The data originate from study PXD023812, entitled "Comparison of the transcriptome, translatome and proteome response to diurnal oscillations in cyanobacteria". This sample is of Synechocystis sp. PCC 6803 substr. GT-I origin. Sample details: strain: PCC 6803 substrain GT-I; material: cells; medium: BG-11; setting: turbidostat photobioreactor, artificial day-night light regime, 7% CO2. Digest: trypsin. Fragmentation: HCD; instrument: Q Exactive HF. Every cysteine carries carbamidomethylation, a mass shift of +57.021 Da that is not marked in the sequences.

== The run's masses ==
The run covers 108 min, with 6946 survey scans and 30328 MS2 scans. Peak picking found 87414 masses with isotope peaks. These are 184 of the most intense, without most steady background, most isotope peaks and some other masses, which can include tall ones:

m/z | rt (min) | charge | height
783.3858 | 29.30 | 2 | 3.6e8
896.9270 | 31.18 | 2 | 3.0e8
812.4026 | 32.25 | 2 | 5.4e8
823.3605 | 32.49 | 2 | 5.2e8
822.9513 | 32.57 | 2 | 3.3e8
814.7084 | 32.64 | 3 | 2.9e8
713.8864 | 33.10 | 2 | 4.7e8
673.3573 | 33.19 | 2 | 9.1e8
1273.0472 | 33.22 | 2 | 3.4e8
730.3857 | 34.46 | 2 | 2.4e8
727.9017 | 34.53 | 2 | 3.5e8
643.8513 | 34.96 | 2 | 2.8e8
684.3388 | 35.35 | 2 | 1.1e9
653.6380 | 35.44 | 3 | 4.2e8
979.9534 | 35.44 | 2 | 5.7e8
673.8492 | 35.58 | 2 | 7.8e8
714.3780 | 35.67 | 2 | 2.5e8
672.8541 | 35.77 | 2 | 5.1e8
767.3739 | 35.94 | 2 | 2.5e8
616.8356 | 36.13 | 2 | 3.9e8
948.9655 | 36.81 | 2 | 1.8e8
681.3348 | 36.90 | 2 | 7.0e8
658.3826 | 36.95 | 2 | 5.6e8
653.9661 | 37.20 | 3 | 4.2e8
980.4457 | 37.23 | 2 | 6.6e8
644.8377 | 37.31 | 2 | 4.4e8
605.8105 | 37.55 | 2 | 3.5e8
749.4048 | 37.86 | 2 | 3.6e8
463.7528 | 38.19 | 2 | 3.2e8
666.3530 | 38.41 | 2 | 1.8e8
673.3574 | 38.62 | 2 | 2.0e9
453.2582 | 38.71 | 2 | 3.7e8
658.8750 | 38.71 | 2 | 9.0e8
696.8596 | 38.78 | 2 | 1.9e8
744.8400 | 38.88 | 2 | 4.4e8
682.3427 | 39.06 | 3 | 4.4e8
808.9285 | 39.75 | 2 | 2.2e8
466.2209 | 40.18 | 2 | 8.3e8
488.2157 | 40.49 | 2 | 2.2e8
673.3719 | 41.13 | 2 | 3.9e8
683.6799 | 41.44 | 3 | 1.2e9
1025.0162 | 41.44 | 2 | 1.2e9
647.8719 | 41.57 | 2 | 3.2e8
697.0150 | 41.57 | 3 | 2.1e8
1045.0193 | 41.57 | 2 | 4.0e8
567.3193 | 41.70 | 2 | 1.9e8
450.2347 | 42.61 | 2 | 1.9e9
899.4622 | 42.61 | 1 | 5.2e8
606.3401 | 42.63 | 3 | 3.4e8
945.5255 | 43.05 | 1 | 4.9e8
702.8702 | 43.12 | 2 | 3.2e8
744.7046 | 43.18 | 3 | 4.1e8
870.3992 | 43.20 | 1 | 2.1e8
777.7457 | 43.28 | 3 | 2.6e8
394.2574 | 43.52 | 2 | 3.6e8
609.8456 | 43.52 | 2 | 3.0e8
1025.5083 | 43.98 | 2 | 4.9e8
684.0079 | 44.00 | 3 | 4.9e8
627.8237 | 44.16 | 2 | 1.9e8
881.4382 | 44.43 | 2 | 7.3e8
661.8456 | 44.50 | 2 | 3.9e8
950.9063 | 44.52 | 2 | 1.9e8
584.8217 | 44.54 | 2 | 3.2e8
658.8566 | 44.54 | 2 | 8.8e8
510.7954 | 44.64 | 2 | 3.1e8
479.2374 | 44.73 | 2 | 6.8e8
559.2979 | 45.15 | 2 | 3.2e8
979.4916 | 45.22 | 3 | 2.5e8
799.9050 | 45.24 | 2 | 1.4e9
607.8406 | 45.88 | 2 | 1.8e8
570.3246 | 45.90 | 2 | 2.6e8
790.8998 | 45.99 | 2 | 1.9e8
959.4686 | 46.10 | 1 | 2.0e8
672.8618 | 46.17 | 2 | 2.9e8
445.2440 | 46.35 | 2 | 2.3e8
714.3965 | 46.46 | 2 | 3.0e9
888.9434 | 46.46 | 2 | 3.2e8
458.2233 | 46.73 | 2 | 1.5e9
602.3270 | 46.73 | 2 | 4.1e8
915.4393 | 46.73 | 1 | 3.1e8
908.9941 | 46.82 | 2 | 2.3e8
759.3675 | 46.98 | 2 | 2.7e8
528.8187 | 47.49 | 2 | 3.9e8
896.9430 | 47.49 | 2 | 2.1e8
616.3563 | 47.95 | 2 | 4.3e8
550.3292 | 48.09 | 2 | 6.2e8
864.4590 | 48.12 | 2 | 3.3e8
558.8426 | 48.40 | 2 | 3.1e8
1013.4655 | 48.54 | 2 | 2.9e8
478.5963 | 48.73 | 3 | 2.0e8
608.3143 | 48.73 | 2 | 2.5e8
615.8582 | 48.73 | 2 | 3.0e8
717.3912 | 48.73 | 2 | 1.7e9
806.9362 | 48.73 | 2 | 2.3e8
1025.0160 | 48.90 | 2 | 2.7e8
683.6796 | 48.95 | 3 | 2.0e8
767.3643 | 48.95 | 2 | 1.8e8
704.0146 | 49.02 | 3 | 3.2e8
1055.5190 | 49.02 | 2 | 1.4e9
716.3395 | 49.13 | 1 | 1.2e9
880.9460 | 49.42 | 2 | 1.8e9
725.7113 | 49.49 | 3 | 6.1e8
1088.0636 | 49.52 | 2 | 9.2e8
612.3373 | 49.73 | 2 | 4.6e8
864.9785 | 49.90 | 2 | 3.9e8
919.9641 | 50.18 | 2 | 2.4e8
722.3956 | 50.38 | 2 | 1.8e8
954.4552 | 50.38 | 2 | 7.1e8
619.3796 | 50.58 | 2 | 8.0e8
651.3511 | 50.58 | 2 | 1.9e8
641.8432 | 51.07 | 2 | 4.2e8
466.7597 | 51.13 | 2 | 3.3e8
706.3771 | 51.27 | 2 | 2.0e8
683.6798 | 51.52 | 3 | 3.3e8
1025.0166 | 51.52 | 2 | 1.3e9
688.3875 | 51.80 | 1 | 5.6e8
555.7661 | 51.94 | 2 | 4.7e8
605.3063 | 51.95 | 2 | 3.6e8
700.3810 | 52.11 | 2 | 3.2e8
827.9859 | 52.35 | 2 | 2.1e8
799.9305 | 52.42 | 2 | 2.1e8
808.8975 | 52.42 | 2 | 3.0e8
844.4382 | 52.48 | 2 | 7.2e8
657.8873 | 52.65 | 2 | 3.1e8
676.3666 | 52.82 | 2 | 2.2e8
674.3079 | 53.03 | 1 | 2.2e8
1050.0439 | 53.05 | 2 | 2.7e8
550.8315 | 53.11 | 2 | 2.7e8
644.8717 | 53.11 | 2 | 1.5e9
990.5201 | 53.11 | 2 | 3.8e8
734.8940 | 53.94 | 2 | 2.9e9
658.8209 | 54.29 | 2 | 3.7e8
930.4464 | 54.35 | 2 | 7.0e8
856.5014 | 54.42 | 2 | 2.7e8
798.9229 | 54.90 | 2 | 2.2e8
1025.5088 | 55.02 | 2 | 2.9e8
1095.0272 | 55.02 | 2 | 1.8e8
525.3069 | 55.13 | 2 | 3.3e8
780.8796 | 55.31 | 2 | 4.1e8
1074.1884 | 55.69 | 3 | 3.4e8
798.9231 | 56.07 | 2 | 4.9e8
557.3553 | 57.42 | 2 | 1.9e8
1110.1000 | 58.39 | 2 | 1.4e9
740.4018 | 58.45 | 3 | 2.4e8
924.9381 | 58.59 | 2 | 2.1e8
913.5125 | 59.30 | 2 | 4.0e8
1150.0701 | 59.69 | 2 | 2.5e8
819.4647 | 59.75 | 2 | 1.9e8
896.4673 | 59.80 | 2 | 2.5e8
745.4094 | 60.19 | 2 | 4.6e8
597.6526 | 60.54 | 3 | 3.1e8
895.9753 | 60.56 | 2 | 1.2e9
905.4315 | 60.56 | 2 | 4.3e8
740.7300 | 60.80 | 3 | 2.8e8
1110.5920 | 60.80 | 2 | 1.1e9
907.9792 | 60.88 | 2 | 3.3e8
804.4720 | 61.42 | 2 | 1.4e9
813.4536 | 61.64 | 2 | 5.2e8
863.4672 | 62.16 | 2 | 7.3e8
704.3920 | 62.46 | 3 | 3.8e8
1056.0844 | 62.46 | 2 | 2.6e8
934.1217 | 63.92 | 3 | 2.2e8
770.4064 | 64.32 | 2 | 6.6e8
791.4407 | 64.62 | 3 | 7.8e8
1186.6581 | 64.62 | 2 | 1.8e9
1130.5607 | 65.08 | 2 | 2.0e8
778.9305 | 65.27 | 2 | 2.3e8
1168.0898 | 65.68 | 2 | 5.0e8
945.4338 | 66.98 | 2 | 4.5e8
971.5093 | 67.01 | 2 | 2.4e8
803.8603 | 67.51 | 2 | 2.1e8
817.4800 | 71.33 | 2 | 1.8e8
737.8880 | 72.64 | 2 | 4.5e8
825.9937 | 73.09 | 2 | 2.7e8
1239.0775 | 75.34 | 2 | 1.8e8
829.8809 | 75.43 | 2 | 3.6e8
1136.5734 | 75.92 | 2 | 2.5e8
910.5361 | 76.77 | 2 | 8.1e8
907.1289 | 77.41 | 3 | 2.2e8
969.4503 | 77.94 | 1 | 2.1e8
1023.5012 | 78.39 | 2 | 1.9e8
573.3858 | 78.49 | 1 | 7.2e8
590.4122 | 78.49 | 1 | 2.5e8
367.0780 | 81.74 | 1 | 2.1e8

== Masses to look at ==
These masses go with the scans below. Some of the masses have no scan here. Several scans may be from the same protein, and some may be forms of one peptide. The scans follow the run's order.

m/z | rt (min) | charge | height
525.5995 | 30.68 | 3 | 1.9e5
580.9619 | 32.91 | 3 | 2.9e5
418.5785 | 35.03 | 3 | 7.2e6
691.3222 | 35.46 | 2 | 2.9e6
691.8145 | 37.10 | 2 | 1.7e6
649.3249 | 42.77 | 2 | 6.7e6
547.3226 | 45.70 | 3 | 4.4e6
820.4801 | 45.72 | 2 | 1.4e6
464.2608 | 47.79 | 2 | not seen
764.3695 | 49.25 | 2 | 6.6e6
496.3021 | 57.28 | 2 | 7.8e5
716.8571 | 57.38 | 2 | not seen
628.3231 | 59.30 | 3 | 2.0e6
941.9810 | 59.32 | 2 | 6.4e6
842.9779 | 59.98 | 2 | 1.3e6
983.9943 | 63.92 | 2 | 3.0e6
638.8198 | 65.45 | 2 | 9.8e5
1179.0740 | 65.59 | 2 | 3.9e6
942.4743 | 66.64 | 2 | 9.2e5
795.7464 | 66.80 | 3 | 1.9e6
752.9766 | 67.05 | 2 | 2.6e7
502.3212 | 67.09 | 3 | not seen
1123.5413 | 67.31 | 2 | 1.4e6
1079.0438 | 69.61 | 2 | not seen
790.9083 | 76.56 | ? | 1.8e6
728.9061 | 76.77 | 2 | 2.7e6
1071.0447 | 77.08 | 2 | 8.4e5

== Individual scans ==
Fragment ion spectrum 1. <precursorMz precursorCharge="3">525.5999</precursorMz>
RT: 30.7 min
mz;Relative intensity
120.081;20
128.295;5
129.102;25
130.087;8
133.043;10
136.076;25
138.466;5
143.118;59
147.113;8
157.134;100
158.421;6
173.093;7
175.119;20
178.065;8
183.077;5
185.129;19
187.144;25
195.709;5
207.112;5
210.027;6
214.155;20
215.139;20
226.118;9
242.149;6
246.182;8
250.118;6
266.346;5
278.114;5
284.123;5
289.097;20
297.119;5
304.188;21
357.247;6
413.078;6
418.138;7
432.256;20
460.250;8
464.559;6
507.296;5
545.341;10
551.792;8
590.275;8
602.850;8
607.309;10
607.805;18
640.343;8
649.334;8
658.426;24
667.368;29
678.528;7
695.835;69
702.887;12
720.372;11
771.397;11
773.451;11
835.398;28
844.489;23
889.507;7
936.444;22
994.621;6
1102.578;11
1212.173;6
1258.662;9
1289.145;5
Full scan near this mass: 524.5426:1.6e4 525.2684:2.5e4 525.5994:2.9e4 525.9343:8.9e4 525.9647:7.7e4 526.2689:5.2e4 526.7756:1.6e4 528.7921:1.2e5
Fragment ions:
* 147.113 = y1 +K
* 432.256 = y3 +RE
* 545.341 = y4 +I
* 658.426 = y5 +L
* 773.451 = y6 +D
* 844.489 = y7 +A
* 1102.578 = y9 +EE
* 551.792 = y9 2+
* 695.835 = y11 2+ +CQ
* 185.129 = b2 +AI
* 129.102 = y1-H2O
* 130.087 = y1-NH3
* 607.309 = y10-NH3 2+
* 157.134 = a2
* 418.138 = internal CQE
* 133.043 = immonium C(cam)
Plausible peptides:
#1 AICQEEADLIREK (secure)

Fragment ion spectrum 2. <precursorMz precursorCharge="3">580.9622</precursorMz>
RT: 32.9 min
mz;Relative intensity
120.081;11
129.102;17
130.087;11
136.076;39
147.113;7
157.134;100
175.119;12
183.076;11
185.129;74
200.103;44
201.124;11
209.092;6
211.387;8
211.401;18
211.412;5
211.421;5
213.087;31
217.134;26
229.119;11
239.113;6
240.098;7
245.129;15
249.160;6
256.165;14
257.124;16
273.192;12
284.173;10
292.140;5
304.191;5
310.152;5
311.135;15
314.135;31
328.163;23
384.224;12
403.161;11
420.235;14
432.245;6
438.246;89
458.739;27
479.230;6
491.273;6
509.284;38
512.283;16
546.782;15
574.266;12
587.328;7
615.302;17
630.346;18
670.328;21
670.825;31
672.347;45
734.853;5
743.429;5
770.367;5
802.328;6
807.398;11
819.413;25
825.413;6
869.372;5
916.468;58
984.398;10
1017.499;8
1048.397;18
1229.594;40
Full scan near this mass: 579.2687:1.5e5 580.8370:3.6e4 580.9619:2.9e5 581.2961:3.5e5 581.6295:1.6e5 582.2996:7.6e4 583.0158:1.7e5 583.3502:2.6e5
Fragment ions:
* 147.113 = y1 +K
* 284.173 = y2 +H
* 438.246 = y4 +PG
* 509.284 = y5 +A
* 672.347 = y6 +Y
* 819.413 = y7 +F
* 916.468 = y8 +P
* 458.739 = y8 2+
* 1229.594 = y11 +PDT
* 615.302 = y11 2+
* 185.129 = b2 +AL
* 256.165 = b3 +A
* 384.224 = b4 +Q
* 512.283 = b5 +Q
* 825.413 = b8 +PDT
* 129.102 = y1-H2O
* 130.087 = y1-NH3
* 420.235 = y4-H2O
* 328.163 = y6-NH3 2+
* 670.328 = y12-H2O 2+
* 734.853 = y13-NH3 2+
* 770.367 = y14-NH3 2+
* 807.398 = b8-H2O
* 157.134 = a2
* 200.103 = internal AQ
* 213.087 = internal PD
* 217.134 = internal PF-CO
* 245.129 = internal PF
* 257.124 = internal QQ
* 292.140 = internal PGH
* 314.135 = internal PDT
* 479.230 = internal PFYA
* 120.081 = immonium F
* 136.076 = immonium Y
* 670.825 = y12-H2O 2+ isotope
Plausible peptides:
#1 ALAQQPDTPFYAPGHK (secure)

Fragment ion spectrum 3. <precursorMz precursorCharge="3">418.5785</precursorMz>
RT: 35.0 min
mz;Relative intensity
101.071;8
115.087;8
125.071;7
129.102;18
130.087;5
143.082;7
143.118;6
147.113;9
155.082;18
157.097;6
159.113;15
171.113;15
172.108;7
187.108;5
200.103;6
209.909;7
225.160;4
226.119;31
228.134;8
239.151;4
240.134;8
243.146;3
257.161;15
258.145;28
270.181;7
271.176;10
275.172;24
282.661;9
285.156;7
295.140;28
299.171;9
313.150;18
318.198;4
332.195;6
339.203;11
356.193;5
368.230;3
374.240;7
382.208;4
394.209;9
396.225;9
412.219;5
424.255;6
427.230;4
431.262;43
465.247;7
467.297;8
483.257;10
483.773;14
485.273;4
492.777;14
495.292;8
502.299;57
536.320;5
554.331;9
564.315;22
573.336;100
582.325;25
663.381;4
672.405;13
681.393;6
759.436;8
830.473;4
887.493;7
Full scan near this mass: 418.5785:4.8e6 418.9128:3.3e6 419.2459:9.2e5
Fragment ions: -
Plausible peptides: no confident match

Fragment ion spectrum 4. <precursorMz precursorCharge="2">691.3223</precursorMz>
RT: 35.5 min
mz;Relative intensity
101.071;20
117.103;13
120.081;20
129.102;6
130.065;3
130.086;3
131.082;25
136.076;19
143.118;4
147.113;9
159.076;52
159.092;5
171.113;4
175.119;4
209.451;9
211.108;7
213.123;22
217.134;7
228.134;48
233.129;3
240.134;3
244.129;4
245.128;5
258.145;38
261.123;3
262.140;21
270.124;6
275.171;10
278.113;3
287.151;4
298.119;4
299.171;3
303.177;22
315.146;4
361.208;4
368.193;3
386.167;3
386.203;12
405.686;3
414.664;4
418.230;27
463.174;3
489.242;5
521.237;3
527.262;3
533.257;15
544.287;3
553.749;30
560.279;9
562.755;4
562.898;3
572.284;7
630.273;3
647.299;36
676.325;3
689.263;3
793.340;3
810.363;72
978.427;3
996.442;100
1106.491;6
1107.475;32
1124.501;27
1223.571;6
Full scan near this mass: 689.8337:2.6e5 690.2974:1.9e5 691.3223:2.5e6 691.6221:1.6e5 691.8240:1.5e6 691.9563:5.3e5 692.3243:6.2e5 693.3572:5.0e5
Fragment ions:
* 147.113 = y1 +K
* 262.140 = y2 +D
* 361.208 = y3 +V
* 418.230 = y4 +G
* 533.257 = y5 +D
* 647.299 = y6 +N
* 810.363 = y7 +Y
* 405.686 = y7 2+
* 996.442 = y8 +W
* 1124.501 = y9 +Q
* 562.755 = y9 2+
* 1223.571 = y10 +V
* 159.076 = b2 +SA
* 258.145 = b3 +V
* 386.203 = b4 +Q
* 572.284 = b5 +W
* 129.102 = y1-H2O
* 130.086 = y1-NH3
* 244.129 = y2-H2O
* 630.273 = y6-NH3
* 315.146 = y6-H2O 2+
* 793.340 = y7-NH3
* 978.427 = y8-H2O
* 1106.491 = y9-H2O
* 1107.475 = y9-NH3
* 553.749 = y9-H2O 2+
* 240.134 = b3-H2O
* 368.193 = b4-H2O
* 131.082 = a2
* 544.287 = a5
* 143.118 = internal AV-CO
* 171.113 = internal AV
* 228.134 = internal VQ
* 278.113 = internal YN
* 299.171 = internal AVQ
* 386.167 = internal NDGV
* 101.071 = immonium Q
* 136.076 = immonium Y
* 159.092 = immonium W
Plausible peptides:
#1 SAVQWYNDGVDK (secure)

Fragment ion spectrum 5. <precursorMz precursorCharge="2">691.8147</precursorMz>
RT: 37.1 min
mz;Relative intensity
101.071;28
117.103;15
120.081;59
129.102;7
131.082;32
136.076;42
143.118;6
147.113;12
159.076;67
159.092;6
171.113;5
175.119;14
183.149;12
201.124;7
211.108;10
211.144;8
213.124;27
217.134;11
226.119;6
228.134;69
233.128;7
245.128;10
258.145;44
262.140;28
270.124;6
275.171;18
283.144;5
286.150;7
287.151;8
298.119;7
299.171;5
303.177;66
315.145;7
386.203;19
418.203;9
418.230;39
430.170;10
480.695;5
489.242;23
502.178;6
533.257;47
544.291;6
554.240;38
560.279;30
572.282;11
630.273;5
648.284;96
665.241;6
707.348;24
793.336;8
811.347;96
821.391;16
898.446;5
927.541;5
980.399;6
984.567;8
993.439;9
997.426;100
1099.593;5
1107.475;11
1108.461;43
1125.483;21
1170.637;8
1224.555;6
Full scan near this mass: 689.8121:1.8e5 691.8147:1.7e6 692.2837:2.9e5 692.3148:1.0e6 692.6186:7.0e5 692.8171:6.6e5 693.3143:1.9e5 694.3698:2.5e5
Relative to scan 4, the neutral mass is about 0.98 Da heavier. The peaks in common include that scan's b2, b3, b4, b5, y1, y2, y4 and y5. Shifted by that mass: scan 4's y6 to 648.284, y7 to 811.347, y8 to 997.426, y9 to 1125.483, y10 to 1224.555.
Fragment ions:
* 147.113 = y1 +K
* 262.140 = y2 +D
* 418.230 = y4 +GV
* 533.257 = y5 +D
* 648.284 = y6 +N(+0.98)
* 811.347 = y7 +Y
* 997.426 = y8 +W
* 1125.483 = y9 +Q
* 1224.555 = y10 +V
* 159.076 = b2 +SA
* 258.145 = b3 +V
* 386.203 = b4 +Q
* 572.282 = b5 +W
* 129.102 = y1-H2O
* 630.273 = y6-H2O
* 793.336 = y7-H2O
* 980.399 = y8-NH3
* 1107.475 = y9-H2O
* 1108.461 = y9-NH3
* 554.240 = y9-H2O 2+
* 131.082 = a2
* 544.291 = a5
* 143.118 = internal AV-CO
* 171.113 = internal AV
* 228.134 = internal VQ
* 287.151 = internal QW-CO
* 299.171 = internal AVQ
* 315.145 = internal QW
* 101.071 = immonium Q
* 136.076 = immonium Y
* 159.092 = immonium W
Plausible peptides:
#1 SAVQWYN(+0.98)DGVDK (secure)

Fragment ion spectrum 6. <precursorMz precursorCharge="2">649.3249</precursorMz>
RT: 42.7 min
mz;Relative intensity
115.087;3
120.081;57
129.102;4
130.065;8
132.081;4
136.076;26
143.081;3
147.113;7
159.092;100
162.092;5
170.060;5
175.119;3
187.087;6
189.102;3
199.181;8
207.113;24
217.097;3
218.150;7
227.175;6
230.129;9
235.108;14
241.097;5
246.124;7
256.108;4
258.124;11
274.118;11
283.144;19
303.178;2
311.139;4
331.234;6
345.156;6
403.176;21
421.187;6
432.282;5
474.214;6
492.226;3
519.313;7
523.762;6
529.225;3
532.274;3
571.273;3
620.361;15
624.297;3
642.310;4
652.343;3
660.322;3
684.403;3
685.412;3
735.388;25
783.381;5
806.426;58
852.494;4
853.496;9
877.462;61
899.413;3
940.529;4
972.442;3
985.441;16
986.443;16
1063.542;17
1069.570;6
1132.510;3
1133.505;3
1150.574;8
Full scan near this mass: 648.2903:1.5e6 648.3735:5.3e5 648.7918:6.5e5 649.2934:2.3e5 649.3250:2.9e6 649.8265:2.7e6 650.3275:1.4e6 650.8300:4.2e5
Fragment ions:
* 147.113 = y1 +K
* 218.150 = y2 +A
* 331.234 = y3 +L
* 432.282 = y4 +T
* 519.313 = y5 +S
* 620.361 = y6 +T
* 735.388 = y7 +D
* 806.426 = y8 +A
* 877.462 = y9 +A
* 1063.542 = y10 +W
* 532.274 = y10 2+
* 1150.574 = y11 +S
* 235.108 = b2 +FS
* 421.187 = b3 +W
* 492.226 = b4 +A
* 129.102 = y1-H2O
* 523.762 = y10-NH3 2+
* 217.097 = b2-H2O
* 403.176 = b3-H2O
* 474.214 = b4-H2O
* 207.113 = a2
* 115.087 = internal AA-CO
* 143.081 = internal AA
* 230.129 = internal WA-CO
* 246.124 = internal SW-CO
* 256.108 = internal SW-H2O
* 258.124 = internal WA
* 274.118 = internal SW
* 345.156 = internal SWA
* 120.081 = immonium F
* 159.092 = immonium W
Plausible peptides:
#1 FSWAADTSTLAK (secure)

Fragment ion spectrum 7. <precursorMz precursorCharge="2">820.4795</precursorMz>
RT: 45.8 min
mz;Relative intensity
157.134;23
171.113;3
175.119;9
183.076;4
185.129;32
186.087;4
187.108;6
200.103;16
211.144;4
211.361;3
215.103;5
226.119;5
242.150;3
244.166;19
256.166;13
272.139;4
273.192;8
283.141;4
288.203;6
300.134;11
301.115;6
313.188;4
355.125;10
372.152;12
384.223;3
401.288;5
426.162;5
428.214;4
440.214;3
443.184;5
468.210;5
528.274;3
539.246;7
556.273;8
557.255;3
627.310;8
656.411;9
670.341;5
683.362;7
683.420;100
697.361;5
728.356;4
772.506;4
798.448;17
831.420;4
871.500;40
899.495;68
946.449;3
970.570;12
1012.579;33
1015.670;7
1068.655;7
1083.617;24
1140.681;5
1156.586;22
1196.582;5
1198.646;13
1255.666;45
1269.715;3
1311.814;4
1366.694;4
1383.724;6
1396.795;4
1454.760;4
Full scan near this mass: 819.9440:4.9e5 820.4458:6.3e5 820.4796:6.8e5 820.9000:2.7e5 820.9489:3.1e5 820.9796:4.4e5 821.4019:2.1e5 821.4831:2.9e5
Fragment ions:
* 244.166 = y2 +PK
* 1015.670 = y9
* 1311.814 = y12 +PQA
* 656.411 = y12 2+
* 215.103 = b2 +DV
* 1396.795 = b13
* 187.108 = a2
Plausible peptides:
#1 DVNPQAPVHVLLIPK (probable)

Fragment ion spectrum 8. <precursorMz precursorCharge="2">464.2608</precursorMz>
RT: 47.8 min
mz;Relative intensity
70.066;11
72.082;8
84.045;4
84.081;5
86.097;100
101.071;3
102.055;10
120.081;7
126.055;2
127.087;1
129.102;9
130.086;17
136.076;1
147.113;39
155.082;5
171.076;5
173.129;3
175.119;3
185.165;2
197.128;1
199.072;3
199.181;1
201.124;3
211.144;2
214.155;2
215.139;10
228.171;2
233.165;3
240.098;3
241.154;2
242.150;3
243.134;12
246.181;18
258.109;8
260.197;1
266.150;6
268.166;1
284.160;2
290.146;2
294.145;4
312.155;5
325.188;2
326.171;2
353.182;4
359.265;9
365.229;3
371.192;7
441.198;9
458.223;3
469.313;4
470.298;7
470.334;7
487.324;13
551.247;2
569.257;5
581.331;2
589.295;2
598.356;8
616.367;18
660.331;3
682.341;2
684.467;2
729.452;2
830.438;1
Fragment ions:
* 147.113 = y1 +K
* 246.181 = y2 +V
* 359.265 = y3 +I
* 487.324 = y4 +Q
* 616.367 = y5 +E
* 729.452 = y6 +L
* 365.229 = y6 2+
* 199.072 = b2 +(-17.03)-QS
* 312.155 = b3 +L
* 441.198 = b4 +E
* 569.257 = b5 +Q
* 682.341 = b6 +I
* 129.102 = y1-H2O
* 130.086 = y1-NH3
* 228.171 = y2-H2O
* 469.313 = y4-H2O
* 470.298 = y4-NH3
* 598.356 = y5-H2O
* 294.145 = b3-H2O
* 551.247 = b5-H2O
* 84.045 = a1
* 171.076 = a2
* 284.160 = a3
* 173.129 = internal SL-CO
* 201.124 = internal SL
* 214.155 = internal QI-CO
* 215.139 = internal LE-CO
* 240.098 = internal EQ-H2O
* 242.150 = internal QI
* 243.134 = internal LE
* 258.109 = internal EQ
* 353.182 = internal LEQ-H2O
* 371.192 = internal LEQ
* 458.223 = internal SLEQ
* 72.082 = immonium V
* 84.081 = immonium K-NH3
* 86.097 = immonium L/I
* 101.071 = immonium Q
* 102.055 = immonium E
Plausible peptides:
#1 (-17.03)-QSLEQIVK (secure)

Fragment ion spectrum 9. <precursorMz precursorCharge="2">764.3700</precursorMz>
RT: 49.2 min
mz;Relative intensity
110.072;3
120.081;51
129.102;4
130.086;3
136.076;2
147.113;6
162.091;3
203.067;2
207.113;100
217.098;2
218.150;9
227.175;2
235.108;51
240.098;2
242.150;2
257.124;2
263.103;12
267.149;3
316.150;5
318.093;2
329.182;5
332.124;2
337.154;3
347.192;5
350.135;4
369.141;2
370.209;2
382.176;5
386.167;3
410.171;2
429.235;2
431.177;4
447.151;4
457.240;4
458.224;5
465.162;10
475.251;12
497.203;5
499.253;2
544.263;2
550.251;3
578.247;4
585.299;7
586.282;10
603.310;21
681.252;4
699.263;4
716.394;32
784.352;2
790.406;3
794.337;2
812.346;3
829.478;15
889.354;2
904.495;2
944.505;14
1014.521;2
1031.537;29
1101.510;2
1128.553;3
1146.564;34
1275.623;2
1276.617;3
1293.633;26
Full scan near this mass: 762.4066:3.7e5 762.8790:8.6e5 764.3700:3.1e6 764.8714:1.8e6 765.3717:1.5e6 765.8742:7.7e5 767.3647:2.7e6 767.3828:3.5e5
Fragment ions:
* 147.113 = y1 +K
* 218.150 = y2 +A
* 347.192 = y3 +E
* 475.251 = y4 +Q
* 603.310 = y5 +Q
* 716.394 = y6 +I
* 829.478 = y7 +I
* 944.505 = y8 +D
* 1031.537 = y9 +S
* 1146.564 = y10 +D
* 1293.633 = y11 +F
* 235.108 = b2 +SF
* 382.176 = b3 +F
* 497.203 = b4 +D
* 699.263 = b6 +SD
* 812.346 = b7 +I
* 129.102 = y1-H2O
* 130.086 = y1-NH3
* 329.182 = y3-H2O
* 457.240 = y4-H2O
* 458.224 = y4-NH3
* 585.299 = y5-H2O
* 586.282 = y5-NH3
* 1128.553 = y10-H2O
* 1275.623 = y11-H2O
* 1276.617 = y11-NH3
* 217.098 = b2-H2O
* 681.252 = b6-H2O
* 794.337 = b7-H2O
* 207.113 = a2
* 784.352 = a7
* 203.067 = internal DS
* 227.175 = internal II
* 242.150 = internal IQ
* 257.124 = internal QQ
* 263.103 = internal FD
* 316.150 = internal SDI
* 318.093 = internal DSD
* 332.124 = internal FDS-H2O
* 350.135 = internal FDS
* 370.209 = internal IQQ
* 386.167 = internal QQE
* 410.171 = internal FFD
* 429.235 = internal SDII
* 431.177 = internal DSDI
* 465.162 = internal FDSD
* 499.253 = internal IQQE
* 120.081 = immonium F
Plausible peptides:
#1 SFFDSDIIQQEAK (secure)

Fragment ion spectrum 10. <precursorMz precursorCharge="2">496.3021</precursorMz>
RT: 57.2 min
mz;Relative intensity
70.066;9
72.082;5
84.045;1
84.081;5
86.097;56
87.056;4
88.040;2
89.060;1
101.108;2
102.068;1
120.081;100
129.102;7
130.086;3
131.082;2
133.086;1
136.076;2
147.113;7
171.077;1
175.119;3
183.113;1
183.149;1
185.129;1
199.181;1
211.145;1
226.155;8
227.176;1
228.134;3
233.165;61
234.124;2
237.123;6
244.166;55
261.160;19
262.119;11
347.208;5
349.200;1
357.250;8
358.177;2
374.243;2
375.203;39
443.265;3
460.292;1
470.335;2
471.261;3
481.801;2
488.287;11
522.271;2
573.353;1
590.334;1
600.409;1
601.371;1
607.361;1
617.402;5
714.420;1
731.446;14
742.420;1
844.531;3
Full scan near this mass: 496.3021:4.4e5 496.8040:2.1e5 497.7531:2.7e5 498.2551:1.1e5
Fragment ions:
* 147.113 = y1 +K
* 244.166 = y2 +P
* 357.250 = y3 +I
* 470.335 = y4 +L
* 617.402 = y5 +F
* 731.446 = y6 +N
* 844.531 = y7 +L
* 261.160 = b2 +FL
* 375.203 = b3 +N
* 522.271 = b4 +F
* 129.102 = y1-H2O
* 130.086 = y1-NH3
* 226.155 = y2-H2O
* 714.420 = y6-NH3
* 358.177 = b3-NH3
* 233.165 = a2
* 347.208 = a3
* 183.149 = internal IP-CO
* 199.181 = internal LI-CO
* 211.145 = internal IP
* 227.176 = internal LI
* 228.134 = internal LN
* 234.124 = internal NF-CO
* 262.119 = internal NF
* 374.243 = internal FLI
* 488.287 = internal LNFL
* 70.066 = immonium P
* 84.081 = immonium K-NH3
* 86.097 = immonium L/I
* 87.056 = immonium N
* 101.108 = immonium K
* 120.081 = immonium F
Plausible peptides:
#1 FLNFLIPK (secure)

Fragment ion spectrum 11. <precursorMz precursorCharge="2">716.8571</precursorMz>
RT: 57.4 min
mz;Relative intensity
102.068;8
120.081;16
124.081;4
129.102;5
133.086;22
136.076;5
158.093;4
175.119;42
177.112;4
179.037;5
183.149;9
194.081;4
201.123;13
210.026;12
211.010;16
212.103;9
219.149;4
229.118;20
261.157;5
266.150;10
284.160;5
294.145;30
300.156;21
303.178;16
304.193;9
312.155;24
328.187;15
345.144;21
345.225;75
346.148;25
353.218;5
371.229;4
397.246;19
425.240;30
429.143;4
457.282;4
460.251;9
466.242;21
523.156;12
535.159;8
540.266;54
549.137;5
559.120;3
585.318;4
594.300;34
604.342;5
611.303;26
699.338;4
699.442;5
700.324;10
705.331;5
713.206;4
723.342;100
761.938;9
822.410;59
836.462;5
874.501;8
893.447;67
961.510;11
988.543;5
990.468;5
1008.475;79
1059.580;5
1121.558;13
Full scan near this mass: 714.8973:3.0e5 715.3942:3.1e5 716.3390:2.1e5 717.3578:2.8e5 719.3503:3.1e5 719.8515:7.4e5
Fragment ions:
* 175.119 = y1 +R
* 303.178 = y2 +Q
* 466.242 = y3 +Y
* 594.300 = y4 +Q
* 723.342 = y5 +E
* 822.410 = y6 +V
* 893.447 = y7 +A
* 1008.475 = y8 +D
* 1121.558 = y9 +L
* 312.155 = b3 +(-17.03)-QTV
* 425.240 = b4 +L
* 540.266 = b5 +D
* 611.303 = b6 +A
* 158.093 = y1-NH3
* 705.331 = y5-H2O
* 990.468 = y8-H2O
* 294.145 = b3-H2O
* 284.160 = a3
* 397.246 = a4
* 201.123 = internal TV
* 229.118 = internal LD
* 300.156 = internal LDA
* 328.187 = internal VLD
* 136.076 = immonium Y
Plausible peptides:
#1 (-17.03)-QTVLDAVEQYQR (secure)

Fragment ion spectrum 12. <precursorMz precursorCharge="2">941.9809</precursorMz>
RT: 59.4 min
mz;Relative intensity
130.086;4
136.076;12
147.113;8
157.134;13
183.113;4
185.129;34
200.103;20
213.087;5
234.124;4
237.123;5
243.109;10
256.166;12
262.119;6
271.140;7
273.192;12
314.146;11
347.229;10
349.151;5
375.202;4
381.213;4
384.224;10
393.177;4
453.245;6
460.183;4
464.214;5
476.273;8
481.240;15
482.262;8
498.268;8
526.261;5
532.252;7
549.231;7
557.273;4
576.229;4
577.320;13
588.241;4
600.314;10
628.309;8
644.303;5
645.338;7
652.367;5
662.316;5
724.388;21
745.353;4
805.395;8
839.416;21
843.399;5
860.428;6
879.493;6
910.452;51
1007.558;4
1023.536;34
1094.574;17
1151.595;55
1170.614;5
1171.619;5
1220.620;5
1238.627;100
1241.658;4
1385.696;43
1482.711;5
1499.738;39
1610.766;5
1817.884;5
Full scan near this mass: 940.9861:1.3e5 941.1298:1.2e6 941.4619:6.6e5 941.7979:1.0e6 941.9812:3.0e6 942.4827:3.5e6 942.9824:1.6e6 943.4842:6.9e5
Fragment ions:
* 147.113 = y1 +K
* 347.229 = y3 +SI
* 476.273 = y4 +E
* 577.320 = y5 +T
* 724.388 = y6 +F
* 839.416 = y7 +D
* 910.452 = y8 +A
* 1023.536 = y9 +I
* 1094.574 = y10 +A
* 1151.595 = y11 +G
* 1238.627 = y12 +S
* 1385.696 = y13 +F
* 1499.738 = y14 +N
* 185.129 = b2 +LA
* 256.166 = b3 +A
* 384.224 = b4 +Q
* 498.268 = b5 +N
* 645.338 = b6 +F
* 860.428 = b9 +SGA
* 130.086 = y1-NH3
* 1220.620 = y12-H2O
* 1482.711 = y14-NH3
* 1610.766 = y15-NH3
* 805.395 = y15-H2O 2+
* 481.240 = b5-NH3
* 628.309 = b6-NH3
* 843.399 = b9-NH3
* 157.134 = a2
* 200.103 = internal AQ
* 234.124 = internal NF-CO
* 243.109 = internal QN
* 262.119 = internal NF
* 271.140 = internal AAQ
* 314.146 = internal AQN
* 349.151 = internal NFS
Plausible peptides:
#1 LAAQNFSGAIADFTESIK (secure)

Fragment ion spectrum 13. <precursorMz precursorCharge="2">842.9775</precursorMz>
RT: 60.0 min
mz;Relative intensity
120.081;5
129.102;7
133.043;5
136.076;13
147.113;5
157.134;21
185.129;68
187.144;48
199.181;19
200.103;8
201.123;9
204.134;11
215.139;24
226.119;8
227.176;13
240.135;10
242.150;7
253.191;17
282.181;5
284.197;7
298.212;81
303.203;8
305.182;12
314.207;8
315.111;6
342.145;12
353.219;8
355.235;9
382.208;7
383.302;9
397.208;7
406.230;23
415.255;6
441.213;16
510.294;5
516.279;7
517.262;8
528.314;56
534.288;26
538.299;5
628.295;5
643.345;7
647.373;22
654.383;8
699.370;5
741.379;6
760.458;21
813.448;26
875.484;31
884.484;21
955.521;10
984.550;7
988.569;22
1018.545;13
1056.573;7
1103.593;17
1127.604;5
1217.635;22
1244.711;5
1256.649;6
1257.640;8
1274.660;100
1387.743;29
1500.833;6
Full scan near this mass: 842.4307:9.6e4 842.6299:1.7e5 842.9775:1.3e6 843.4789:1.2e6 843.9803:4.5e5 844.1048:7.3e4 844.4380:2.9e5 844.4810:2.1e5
Fragment ions:
* 147.113 = y1 +K
* 204.134 = y2 +G
* 305.182 = y3 +T
* 406.230 = y4 +T
* 534.288 = y5 +Q
* 647.373 = y6 +L
* 760.458 = y7 +L
* 875.484 = y8 +D
* 988.569 = y9 +L
* 1103.593 = y10 +D
* 1217.635 = y11 +N
* 1274.660 = y12 +G
* 1387.743 = y13 +L
* 1500.833 = y14 +L
* 185.129 = b2 +LA
* 298.212 = b3 +L
* 129.102 = y1-H2O
* 516.279 = y5-H2O
* 517.262 = y5-NH3
* 1256.649 = y12-H2O
* 1257.640 = y12-NH3
* 157.134 = a2
* 199.181 = internal LL-CO
* 227.176 = internal LL
* 242.150 = internal LQ
* 284.197 = internal LLG
* 355.235 = internal LLQ
Plausible peptides:
#1 LALLGNDLDLLQTTGK (secure)

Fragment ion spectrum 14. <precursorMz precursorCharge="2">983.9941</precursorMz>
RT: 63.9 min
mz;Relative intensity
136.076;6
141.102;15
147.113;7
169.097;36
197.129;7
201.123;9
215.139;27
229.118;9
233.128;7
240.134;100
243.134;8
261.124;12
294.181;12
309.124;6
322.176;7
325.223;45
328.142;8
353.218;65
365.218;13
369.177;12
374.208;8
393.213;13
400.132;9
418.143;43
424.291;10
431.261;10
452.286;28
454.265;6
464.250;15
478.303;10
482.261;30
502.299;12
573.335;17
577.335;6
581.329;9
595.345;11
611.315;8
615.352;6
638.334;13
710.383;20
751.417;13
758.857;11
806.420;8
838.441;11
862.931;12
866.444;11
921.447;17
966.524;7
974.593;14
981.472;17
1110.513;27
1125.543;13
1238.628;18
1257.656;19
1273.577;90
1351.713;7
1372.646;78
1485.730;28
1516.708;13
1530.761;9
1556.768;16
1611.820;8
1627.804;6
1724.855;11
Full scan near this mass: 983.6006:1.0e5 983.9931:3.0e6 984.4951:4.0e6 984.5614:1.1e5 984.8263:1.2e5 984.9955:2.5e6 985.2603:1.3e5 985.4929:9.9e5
Fragment ions:
* 147.113 = y1 +K
* 294.181 = y2 +F
* 365.218 = y3 +A
* 478.303 = y4 +L
* 638.334 = y5 +C
* 751.417 = y6 +L
* 866.444 = y7 +D
* 981.472 = y8 +D
* 1110.513 = y9 +E
* 1273.577 = y10 +Y
* 1372.646 = y11 +V
* 1485.730 = y12 +I
* 1556.768 = y13 +A
* 1627.804 = y14 +A
* 1724.855 = y15 +P
* 862.931 = y15 2+
* 243.134 = b2 +EI
* 482.261 = b5 +PAA
* 595.345 = b6 +I
* 322.176 = b3-H2O
* 393.213 = b4-H2O
* 464.250 = b5-H2O
* 577.335 = b6-H2O
* 215.139 = a2
* 454.265 = a5
* 141.102 = internal PA-CO
* 169.097 = internal PA
* 240.134 = internal PAA
* 353.218 = internal IPAA
* 452.286 = internal PAAIV
* 615.352 = internal PAAIVY
* 136.076 = immonium Y
Plausible peptides:
#1 EIPAAIVYEDDLCLAFK (secure)
Probably co-isolated: DLEPYIINSEFTALESK, charge 2, m/z 984.99; its peaks: b2 229.118, y10 1125.543, y11 1238.628, y12 1351.713, y14 1611.820

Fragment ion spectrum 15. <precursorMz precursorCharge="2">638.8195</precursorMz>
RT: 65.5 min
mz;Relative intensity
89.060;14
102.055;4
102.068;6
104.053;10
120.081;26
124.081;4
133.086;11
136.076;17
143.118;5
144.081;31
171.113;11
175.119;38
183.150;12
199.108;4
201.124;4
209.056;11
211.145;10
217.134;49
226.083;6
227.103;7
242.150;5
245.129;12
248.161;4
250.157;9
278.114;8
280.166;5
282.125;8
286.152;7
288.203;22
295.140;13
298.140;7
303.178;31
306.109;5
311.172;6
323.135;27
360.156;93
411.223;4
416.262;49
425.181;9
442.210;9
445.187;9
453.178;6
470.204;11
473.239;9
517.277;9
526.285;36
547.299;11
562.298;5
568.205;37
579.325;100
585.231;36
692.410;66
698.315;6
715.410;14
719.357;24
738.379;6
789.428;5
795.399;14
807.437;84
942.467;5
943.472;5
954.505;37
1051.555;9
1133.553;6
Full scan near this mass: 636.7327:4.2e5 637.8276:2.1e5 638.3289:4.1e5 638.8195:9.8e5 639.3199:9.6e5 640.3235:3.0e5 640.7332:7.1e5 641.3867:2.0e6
Fragment ions:
* 175.119 = y1 +R
* 303.178 = y2 +Q
* 416.262 = y3 +L
* 579.325 = y4 +Y
* 692.410 = y5 +L
* 807.437 = y6 +D
* 954.505 = y7 +F
* 1051.555 = y8 +P
* 526.285 = y8 2+
* 226.083 = b2 +(-17.03)-QN
* 323.135 = b3 +P
* 470.204 = b4 +F
* 585.231 = b5 +D
* 698.315 = b6 +L
* 286.152 = y2-NH3
* 562.298 = y4-NH3
* 789.428 = y6-H2O
* 517.277 = y8-H2O 2+
* 209.056 = b2-NH3
* 306.109 = b3-NH3
* 453.178 = b4-NH3
* 568.205 = b5-NH3
* 295.140 = a3
* 442.210 = a4
* 217.134 = internal PF-CO
* 242.150 = internal LQ
* 245.129 = internal PF
* 360.156 = internal PFD
* 473.239 = internal PFDL
* 120.081 = immonium F
* 136.076 = immonium Y
Plausible peptides:
#1 (-17.03)-QNPFDLYLQR (secure)

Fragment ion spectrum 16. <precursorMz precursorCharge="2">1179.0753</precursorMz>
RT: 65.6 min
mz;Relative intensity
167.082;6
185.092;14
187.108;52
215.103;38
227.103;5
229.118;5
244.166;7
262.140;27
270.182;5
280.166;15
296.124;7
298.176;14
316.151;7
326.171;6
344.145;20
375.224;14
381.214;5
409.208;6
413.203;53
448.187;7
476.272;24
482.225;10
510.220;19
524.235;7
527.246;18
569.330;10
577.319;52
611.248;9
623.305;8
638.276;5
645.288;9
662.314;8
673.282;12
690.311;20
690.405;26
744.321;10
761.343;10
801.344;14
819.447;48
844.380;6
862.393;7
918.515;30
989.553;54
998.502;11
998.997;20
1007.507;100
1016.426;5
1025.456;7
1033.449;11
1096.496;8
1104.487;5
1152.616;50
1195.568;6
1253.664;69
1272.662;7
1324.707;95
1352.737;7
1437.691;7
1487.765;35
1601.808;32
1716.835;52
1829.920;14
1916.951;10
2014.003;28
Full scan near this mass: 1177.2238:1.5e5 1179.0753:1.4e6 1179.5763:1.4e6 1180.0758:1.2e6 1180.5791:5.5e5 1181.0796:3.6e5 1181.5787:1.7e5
Fragment ions:
* 262.140 = y2 +DK
* 375.224 = y3 +I
* 476.272 = y4 +T
* 577.319 = y5 +T
* 690.405 = y6 +I
* 819.447 = y7 +E
* 918.515 = y8 +V
* 989.553 = y9 +A
* 1152.616 = y10 +Y
* 1253.664 = y11 +T
* 1324.707 = y12 +A
* 1487.765 = y13 +Y
* 1601.808 = y14 +N
* 1716.835 = y15 +D
* 1829.920 = y16 +L
* 1916.951 = y17 +S
* 2014.003 = y18 +P
* 1007.507 = y18 2+
* 215.103 = b2 +DV
* 344.145 = b3 +E
* 1033.449 = b9
* 1104.487 = b10 +A
* 998.502 = y18-H2O 2+
* 998.997 = y18-NH3 2+
* 510.220 = b5-H2O
* 623.305 = b6-H2O
* 1016.426 = b9-NH3
* 187.108 = a2
* 316.151 = a3
* 167.082 = internal PS-H2O
* 185.092 = internal PS
* 227.103 = internal EP
* 229.118 = internal VE
* 280.166 = internal PSL-H2O
* 298.176 = internal PSL
* 326.171 = internal VEP
* 413.203 = internal VEPS
* 527.246 = internal PSLDN
* 690.311 = internal PSLDNY
Plausible peptides:
#1 DVEPSLDNYATYAVEITTIDK (secure)

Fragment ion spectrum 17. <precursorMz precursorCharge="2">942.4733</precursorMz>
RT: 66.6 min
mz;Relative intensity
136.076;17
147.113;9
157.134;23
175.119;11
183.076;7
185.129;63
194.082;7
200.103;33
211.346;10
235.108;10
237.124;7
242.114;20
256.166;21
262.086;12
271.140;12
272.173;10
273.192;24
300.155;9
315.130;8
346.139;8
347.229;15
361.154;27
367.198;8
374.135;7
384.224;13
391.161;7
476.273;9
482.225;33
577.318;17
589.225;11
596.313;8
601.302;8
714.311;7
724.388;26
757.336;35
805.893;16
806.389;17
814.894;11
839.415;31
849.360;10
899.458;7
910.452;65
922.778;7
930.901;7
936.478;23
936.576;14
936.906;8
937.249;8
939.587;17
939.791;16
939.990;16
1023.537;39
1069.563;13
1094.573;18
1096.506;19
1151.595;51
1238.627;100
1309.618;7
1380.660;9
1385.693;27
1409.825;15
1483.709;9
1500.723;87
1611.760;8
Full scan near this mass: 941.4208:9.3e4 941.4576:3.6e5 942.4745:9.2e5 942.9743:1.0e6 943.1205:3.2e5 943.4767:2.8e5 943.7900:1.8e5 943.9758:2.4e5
Relative to scan 12, the neutral mass is about 0.98 Da heavier. Recurring here: that scan's y6, y7, y8, y9, y10, y11, y12 and y13. Moved by the same mass: that scan's y14 to 1500.723.
Fragment ions:
* 147.113 = y1 +K
* 347.229 = y3 +SI
* 476.273 = y4 +E
* 577.318 = y5 +T
* 724.388 = y6 +F
* 839.415 = y7 +D
* 910.452 = y8 +A
* 1023.537 = y9 +I
* 1094.573 = y10 +A
* 1151.595 = y11 +G
* 1238.627 = y12 +S
* 1385.693 = y13 +F
* 1500.723 = y14 +N(+0.98)
* 814.894 = y15 2+ +Q
* 185.129 = b2 +LA
* 256.166 = b3 +A
* 384.224 = b4 +Q
* 1483.709 = y14-NH3
* 1611.760 = y15-NH3
* 805.893 = y15-H2O 2+
* 367.198 = b4-NH3
* 482.225 = b5-NH3
* 157.134 = a2
* 200.103 = internal AQ
* 235.108 = internal FS
* 271.140 = internal AAQ
* 300.155 = internal IAD
* 315.130 = internal AQN(+0.98)
* 391.161 = internal QN(+0.98)F
* 806.389 = y15-H2O 2+ isotope
Plausible peptides:
#1 LAAQN(+0.98)FSGAIADFTESIK (secure)

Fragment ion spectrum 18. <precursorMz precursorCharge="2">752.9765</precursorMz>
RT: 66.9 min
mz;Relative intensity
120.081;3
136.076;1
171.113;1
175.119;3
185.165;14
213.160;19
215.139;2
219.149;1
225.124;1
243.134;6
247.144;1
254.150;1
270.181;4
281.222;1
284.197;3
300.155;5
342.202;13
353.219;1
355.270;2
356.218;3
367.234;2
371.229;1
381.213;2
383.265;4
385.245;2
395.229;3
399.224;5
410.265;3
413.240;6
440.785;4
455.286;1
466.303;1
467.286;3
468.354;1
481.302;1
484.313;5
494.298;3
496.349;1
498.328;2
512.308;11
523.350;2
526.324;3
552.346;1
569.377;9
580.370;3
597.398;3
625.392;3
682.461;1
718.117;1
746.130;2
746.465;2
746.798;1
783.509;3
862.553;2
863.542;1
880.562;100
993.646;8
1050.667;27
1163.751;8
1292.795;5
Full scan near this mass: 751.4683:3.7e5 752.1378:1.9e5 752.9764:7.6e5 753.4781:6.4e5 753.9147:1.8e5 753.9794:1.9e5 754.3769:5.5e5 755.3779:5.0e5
Fragment ions:
* 175.119 = y1 +R
* 569.377 = y5
* 682.461 = y6 +L
* 783.509 = y7 +T
* 880.562 = y8 +P
* 440.785 = y8 2+
* 993.646 = y9 +L
* 1050.667 = y10 +G
* 1163.751 = y11 +L
* 1292.795 = y12 +E
* 213.160 = b2 +VL
* 342.202 = b3 +E
* 455.286 = b4 +L
* 512.308 = b5 +G
* 625.392 = b6 +L
* 552.346 = y5-NH3
* 862.553 = y8-H2O
* 863.542 = y8-NH3
* 494.298 = b5-H2O
* 185.165 = a2
* 484.313 = a5
* 597.398 = a6
* 171.113 = internal LG
* 215.139 = internal TL
* 225.124 = internal LE-H2O
* 243.134 = internal LE
* 284.197 = internal LGL
* 300.155 = internal ELG
* 356.218 = internal LEL
* 413.240 = internal LELG
Plausible peptides:
#1 VLELGLPTLPIAIR (secure)

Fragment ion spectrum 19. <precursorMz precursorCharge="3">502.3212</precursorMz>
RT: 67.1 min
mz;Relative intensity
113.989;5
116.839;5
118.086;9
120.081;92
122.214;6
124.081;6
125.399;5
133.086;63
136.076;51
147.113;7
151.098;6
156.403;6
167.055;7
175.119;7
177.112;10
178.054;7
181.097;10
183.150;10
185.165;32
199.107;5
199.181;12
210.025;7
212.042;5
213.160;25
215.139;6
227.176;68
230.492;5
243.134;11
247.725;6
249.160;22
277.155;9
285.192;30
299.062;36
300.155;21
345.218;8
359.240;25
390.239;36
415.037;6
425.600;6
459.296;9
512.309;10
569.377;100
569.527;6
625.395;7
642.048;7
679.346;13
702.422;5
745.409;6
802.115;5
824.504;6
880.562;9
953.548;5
The same neutral mass as scan 18, at another charge and at about the same time. Shared peaks include scan 18's b2, b5, b6, y1, y5 and y8.
Fragment ions:
* 175.119 = y1 +R
* 359.240 = y3 +AI
* 569.377 = y5 +PI
* 285.192 = y5 2+
* 880.562 = y8 +PTL
* 213.160 = b2 +VL
* 512.309 = b5 +ELG
* 625.395 = b6 +L
* 185.165 = a2
* 300.155 = internal ELG
Plausible peptides:
#1 VLELGLPTLPIAIR (probable)

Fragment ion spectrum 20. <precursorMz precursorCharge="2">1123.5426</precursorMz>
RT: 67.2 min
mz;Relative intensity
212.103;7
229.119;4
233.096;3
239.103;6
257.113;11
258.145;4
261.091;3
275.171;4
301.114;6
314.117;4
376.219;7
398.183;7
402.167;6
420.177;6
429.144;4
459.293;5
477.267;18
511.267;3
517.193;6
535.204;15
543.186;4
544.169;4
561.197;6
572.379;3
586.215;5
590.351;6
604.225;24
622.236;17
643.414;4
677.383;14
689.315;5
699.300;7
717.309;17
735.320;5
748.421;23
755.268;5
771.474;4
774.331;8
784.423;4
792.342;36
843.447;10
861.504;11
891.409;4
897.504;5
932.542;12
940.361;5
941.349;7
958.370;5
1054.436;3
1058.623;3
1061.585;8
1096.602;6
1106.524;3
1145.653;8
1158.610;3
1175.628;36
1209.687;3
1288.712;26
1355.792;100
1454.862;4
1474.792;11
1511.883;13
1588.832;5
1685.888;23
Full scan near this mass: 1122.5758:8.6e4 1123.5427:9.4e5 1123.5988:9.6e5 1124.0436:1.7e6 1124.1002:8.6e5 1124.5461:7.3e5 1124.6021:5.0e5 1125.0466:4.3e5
Fragment ions:
* 275.171 = y2 +QK
* 376.219 = y3 +T
* 477.267 = y4 +T
* 590.351 = y5 +I
* 677.383 = y6 +S
* 748.421 = y7 +A
* 861.504 = y8 +I
* 932.542 = y9 +A
* 1061.585 = y10 +E
* 1175.628 = y11 +N
* 1288.712 = y12 +I
* 1474.792 = y13 +W
* 1588.832 = y14 +N
* 1685.888 = y15 +P
* 843.447 = y15 2+
* 261.091 = b2 +EM
* 561.197 = b5 +ADN
* 958.370 = b8 +PNW
* 258.145 = y2-NH3
* 1158.610 = y11-NH3
* 314.117 = b3-H2O
* 429.144 = b4-H2O
* 543.186 = b5-H2O
* 544.169 = b5-NH3
* 755.268 = b7-NH3
* 940.361 = b8-H2O
* 941.349 = b8-NH3
* 1054.436 = b9-NH3
* 233.096 = a2
* 212.103 = internal NP
* 301.114 = internal ADN
* 398.183 = internal PNW
* 511.267 = internal PNWI
Plausible peptides:
#1 EMADNPNWINEAIASITTQK (secure)

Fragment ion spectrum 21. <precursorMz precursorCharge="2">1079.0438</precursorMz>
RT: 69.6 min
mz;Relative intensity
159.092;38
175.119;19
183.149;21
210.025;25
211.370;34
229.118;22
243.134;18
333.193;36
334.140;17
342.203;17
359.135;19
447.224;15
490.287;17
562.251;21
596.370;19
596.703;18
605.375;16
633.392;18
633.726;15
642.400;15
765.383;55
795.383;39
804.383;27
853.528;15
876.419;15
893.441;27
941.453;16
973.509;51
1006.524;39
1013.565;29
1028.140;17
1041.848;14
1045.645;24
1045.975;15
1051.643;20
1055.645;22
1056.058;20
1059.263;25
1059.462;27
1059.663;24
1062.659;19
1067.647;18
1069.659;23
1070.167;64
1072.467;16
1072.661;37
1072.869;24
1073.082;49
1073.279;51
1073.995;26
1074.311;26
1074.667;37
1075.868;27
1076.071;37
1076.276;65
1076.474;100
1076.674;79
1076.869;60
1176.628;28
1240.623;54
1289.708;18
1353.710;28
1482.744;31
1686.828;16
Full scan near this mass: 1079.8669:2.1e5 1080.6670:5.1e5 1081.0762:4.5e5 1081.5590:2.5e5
Fragment ions:
* 490.287 = y4
* 765.383 = y7 +GAM(+15.99)
* 893.441 = y8 +Q
* 1006.524 = y9 +L
* 1240.623 = y11 +YA
* 1353.710 = y12 +L
* 1482.744 = y13 +E
* 1686.828 = y15 +GF
* 229.118 = b2 +ID
* 342.203 = b3 +I
* 804.383 = b7
* 876.419 = y8-NH3
* 1013.565 = y10-CH4SO
* 1176.628 = y11-CH4SO
* 1289.708 = y12-CH4SO
Plausible peptides:
#1 IDIEGFELYALQGAM(+15.99)ETLK (secure)

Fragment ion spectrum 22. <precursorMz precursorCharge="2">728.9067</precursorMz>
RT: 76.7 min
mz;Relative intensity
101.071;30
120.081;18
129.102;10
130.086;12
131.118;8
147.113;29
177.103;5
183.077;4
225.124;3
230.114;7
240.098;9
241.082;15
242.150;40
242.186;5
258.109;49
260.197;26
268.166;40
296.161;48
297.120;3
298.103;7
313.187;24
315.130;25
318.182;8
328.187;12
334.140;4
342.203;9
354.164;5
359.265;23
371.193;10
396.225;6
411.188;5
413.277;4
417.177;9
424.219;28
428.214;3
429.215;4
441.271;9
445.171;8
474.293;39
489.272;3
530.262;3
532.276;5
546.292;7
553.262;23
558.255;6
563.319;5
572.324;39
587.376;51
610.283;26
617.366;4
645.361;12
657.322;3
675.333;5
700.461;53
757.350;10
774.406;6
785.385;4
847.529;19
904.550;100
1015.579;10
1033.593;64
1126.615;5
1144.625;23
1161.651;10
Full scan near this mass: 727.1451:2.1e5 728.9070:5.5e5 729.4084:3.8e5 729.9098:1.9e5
Fragment ions:
* 147.113 = y1 +K
* 260.197 = y2 +L
* 359.265 = y3 +V
* 474.293 = y4 +D
* 587.376 = y5 +L
* 700.461 = y6 +I
* 847.529 = y7 +F
* 904.550 = y8 +G
* 1033.593 = y9 +E
* 1161.651 = y10 +Q
* 183.077 = b2 +(-17.03)-QA
* 296.161 = b3 +I
* 424.219 = b4 +Q
* 553.262 = b5 +E
* 610.283 = b6 +G
* 757.350 = b7 +F
* 129.102 = y1-H2O
* 130.086 = y1-NH3
* 242.186 = y2-H2O
* 1015.579 = y9-H2O
* 1144.625 = y10-NH3
* 572.324 = y10-H2O 2+
* 268.166 = a3
* 396.225 = a4
* 230.114 = internal QE-CO
* 240.098 = internal QE-H2O
* 242.150 = internal IQ
* 258.109 = internal QE
* 297.120 = internal QEG-H2O
* 313.187 = internal AIQ
* 315.130 = internal QEG
* 318.182 = internal GFI
* 328.187 = internal LDV
* 334.140 = internal EGF
* 342.203 = internal ILD
* 371.193 = internal IQE
* 428.214 = internal IQEG
* 441.271 = internal ILDV
* 489.272 = internal FILD
* 101.071 = immonium Q
* 120.081 = immonium F
Plausible peptides:
#1 (-17.03)-QAIQEGFILDVLK (secure)

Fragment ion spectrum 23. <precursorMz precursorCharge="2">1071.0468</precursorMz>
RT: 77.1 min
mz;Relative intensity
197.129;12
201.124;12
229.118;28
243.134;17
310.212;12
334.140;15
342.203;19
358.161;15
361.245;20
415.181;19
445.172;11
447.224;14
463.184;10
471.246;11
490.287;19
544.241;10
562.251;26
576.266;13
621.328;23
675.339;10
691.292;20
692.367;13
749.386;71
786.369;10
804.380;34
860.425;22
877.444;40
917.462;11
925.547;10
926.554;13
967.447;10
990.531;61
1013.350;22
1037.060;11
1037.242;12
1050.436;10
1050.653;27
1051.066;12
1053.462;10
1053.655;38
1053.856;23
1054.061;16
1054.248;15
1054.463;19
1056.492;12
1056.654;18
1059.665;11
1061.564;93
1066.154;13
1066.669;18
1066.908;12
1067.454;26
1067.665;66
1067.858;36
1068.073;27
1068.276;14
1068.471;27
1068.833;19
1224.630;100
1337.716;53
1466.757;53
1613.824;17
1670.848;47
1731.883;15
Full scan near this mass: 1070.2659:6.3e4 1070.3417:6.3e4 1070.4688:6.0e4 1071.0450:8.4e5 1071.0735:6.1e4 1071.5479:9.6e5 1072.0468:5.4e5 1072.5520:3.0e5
Against scan 21, the neutral mass is about 15.99 Da lighter. The peaks in common include scan 21's b2, b3, b7 and y4. Moved by the same mass: that scan's y7 to 749.386, y8 to 877.444, y9 to 990.531, y11 to 1224.630, y12 to 1337.716.
Fragment ions:
* 361.245 = y3 +TLK
* 490.287 = y4 +E
* 621.328 = y5 +M
* 692.367 = y6 +A
* 749.386 = y7 +G
* 877.444 = y8 +Q
* 990.531 = y9 +L
* 1061.564 = y10 +A
* 1224.630 = y11 +Y
* 1337.716 = y12 +L
* 1466.757 = y13 +E
* 1613.824 = y14 +F
* 1670.848 = y15 +G
* 229.118 = b2 +ID
* 342.203 = b3 +I
* 471.246 = b4 +E
* 675.339 = b6 +GF
* 804.380 = b7 +E
* 917.462 = b8 +L
* 860.425 = y8-NH3
* 786.369 = b7-H2O
* 201.124 = a2
* 243.134 = internal IE
* 334.140 = internal EGF
* 358.161 = internal DIE
* 415.181 = internal DIEG
* 447.224 = internal IEGF
* 463.184 = internal EGFE
Plausible peptides:
#1 IDIEGFELYALQGAMETLK (secure)

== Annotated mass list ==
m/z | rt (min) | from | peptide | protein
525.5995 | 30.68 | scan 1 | AICQEEADLIREK | speB1
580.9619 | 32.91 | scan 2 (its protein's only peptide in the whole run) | ALAQQPDTPFYAPGHK | cad (rests on one peptide)
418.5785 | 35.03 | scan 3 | no label | -
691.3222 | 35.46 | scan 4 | SAVQWYNDGVDK | mom72
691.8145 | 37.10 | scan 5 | SAVQWYN(+0.98)DGVDK | mom72
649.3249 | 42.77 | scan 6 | FSWAADTSTLAK | Sll1456 protein (P73445)
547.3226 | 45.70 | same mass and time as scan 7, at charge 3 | DVNPQAPVHVLLIPK | slr1234
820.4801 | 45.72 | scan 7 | DVNPQAPVHVLLIPK | slr1234
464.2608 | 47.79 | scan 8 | (-17.03)-QSLEQIVK | Sll1456 protein (P73445)
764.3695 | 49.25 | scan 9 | SFFDSDIIQQEAK | Slr1915 protein (P73113)
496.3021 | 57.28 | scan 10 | FLNFLIPK | Type I site-specific deoxyribonuclease chain R (Q6ZE43)
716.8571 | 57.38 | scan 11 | (-17.03)-QTVLDAVEQYQR | Type I site-specific deoxyribonuclease chain R (Q6ZE43)
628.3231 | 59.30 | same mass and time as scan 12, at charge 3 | LAAQNFSGAIADFTESIK | mom72
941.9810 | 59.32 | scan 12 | LAAQNFSGAIADFTESIK | mom72
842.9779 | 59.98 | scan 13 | LALLGNDLDLLQTTGK | Cation or drug efflux system protein (P74693)
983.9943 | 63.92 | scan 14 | EIPAAIVYEDDLCLAFK | slr1234
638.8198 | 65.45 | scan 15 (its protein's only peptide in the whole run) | (-17.03)-QNPFDLYLQR | Slr0243 protein (P72698) (rests on one peptide)
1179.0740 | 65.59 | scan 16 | DVEPSLDNYATYAVEITTIDK | Sll1456 protein (P73445)
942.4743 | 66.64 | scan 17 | LAAQN(+0.98)FSGAIADFTESIK | mom72
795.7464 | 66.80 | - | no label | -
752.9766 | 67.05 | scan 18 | VLELGLPTLPIAIR | speB1
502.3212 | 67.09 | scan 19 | VLELGLPTLPIAIR | speB1
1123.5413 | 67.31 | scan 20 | EMADNPNWINEAIASITTQK | speB1
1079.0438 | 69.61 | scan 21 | IDIEGFELYALQGAM(+15.99)ETLK | Sll1456 protein (P73445)
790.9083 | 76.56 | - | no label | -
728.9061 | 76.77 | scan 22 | (-17.03)-QAIQEGFILDVLK | Type I site-specific deoxyribonuclease chain R (Q6ZE43)
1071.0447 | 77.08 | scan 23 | IDIEGFELYALQGAMETLK | Sll1456 protein (P73445)

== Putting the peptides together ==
- Scans 1, 18, 19 and 20: 3 peptides of N(1)-aminopropylagmatine ureohydrolase (speB1, P72703). These scans cover residues 168-194 and 203-222 of its 306 residues.
- Scans 4, 5, 12 and 17: 2 peptides of Mitochondrial outer membrane 72K protein (mom72, P72802). These scans cover residues 41-70 of its 266 residues.
- Scans 6, 8, 16, 21 and 23: 4 peptides of Sll1456 protein (sll1456, P73445). These scans cover residues 152-159, 191-223 and 237-255 of its 302 residues.
- Scans 7 and 14: 2 peptides of Uncharacterized HIT-like protein slr1234 (slr1234, P73481). These scans cover residues 14-45 of its 114 residues.
- Scans 10, 11 and 22: 3 peptides of Type I site-specific deoxyribonuclease chain R (sll8049, Q6ZE43). These scans cover residues 162-173, 500-512 and 818-825 of its 989 residues.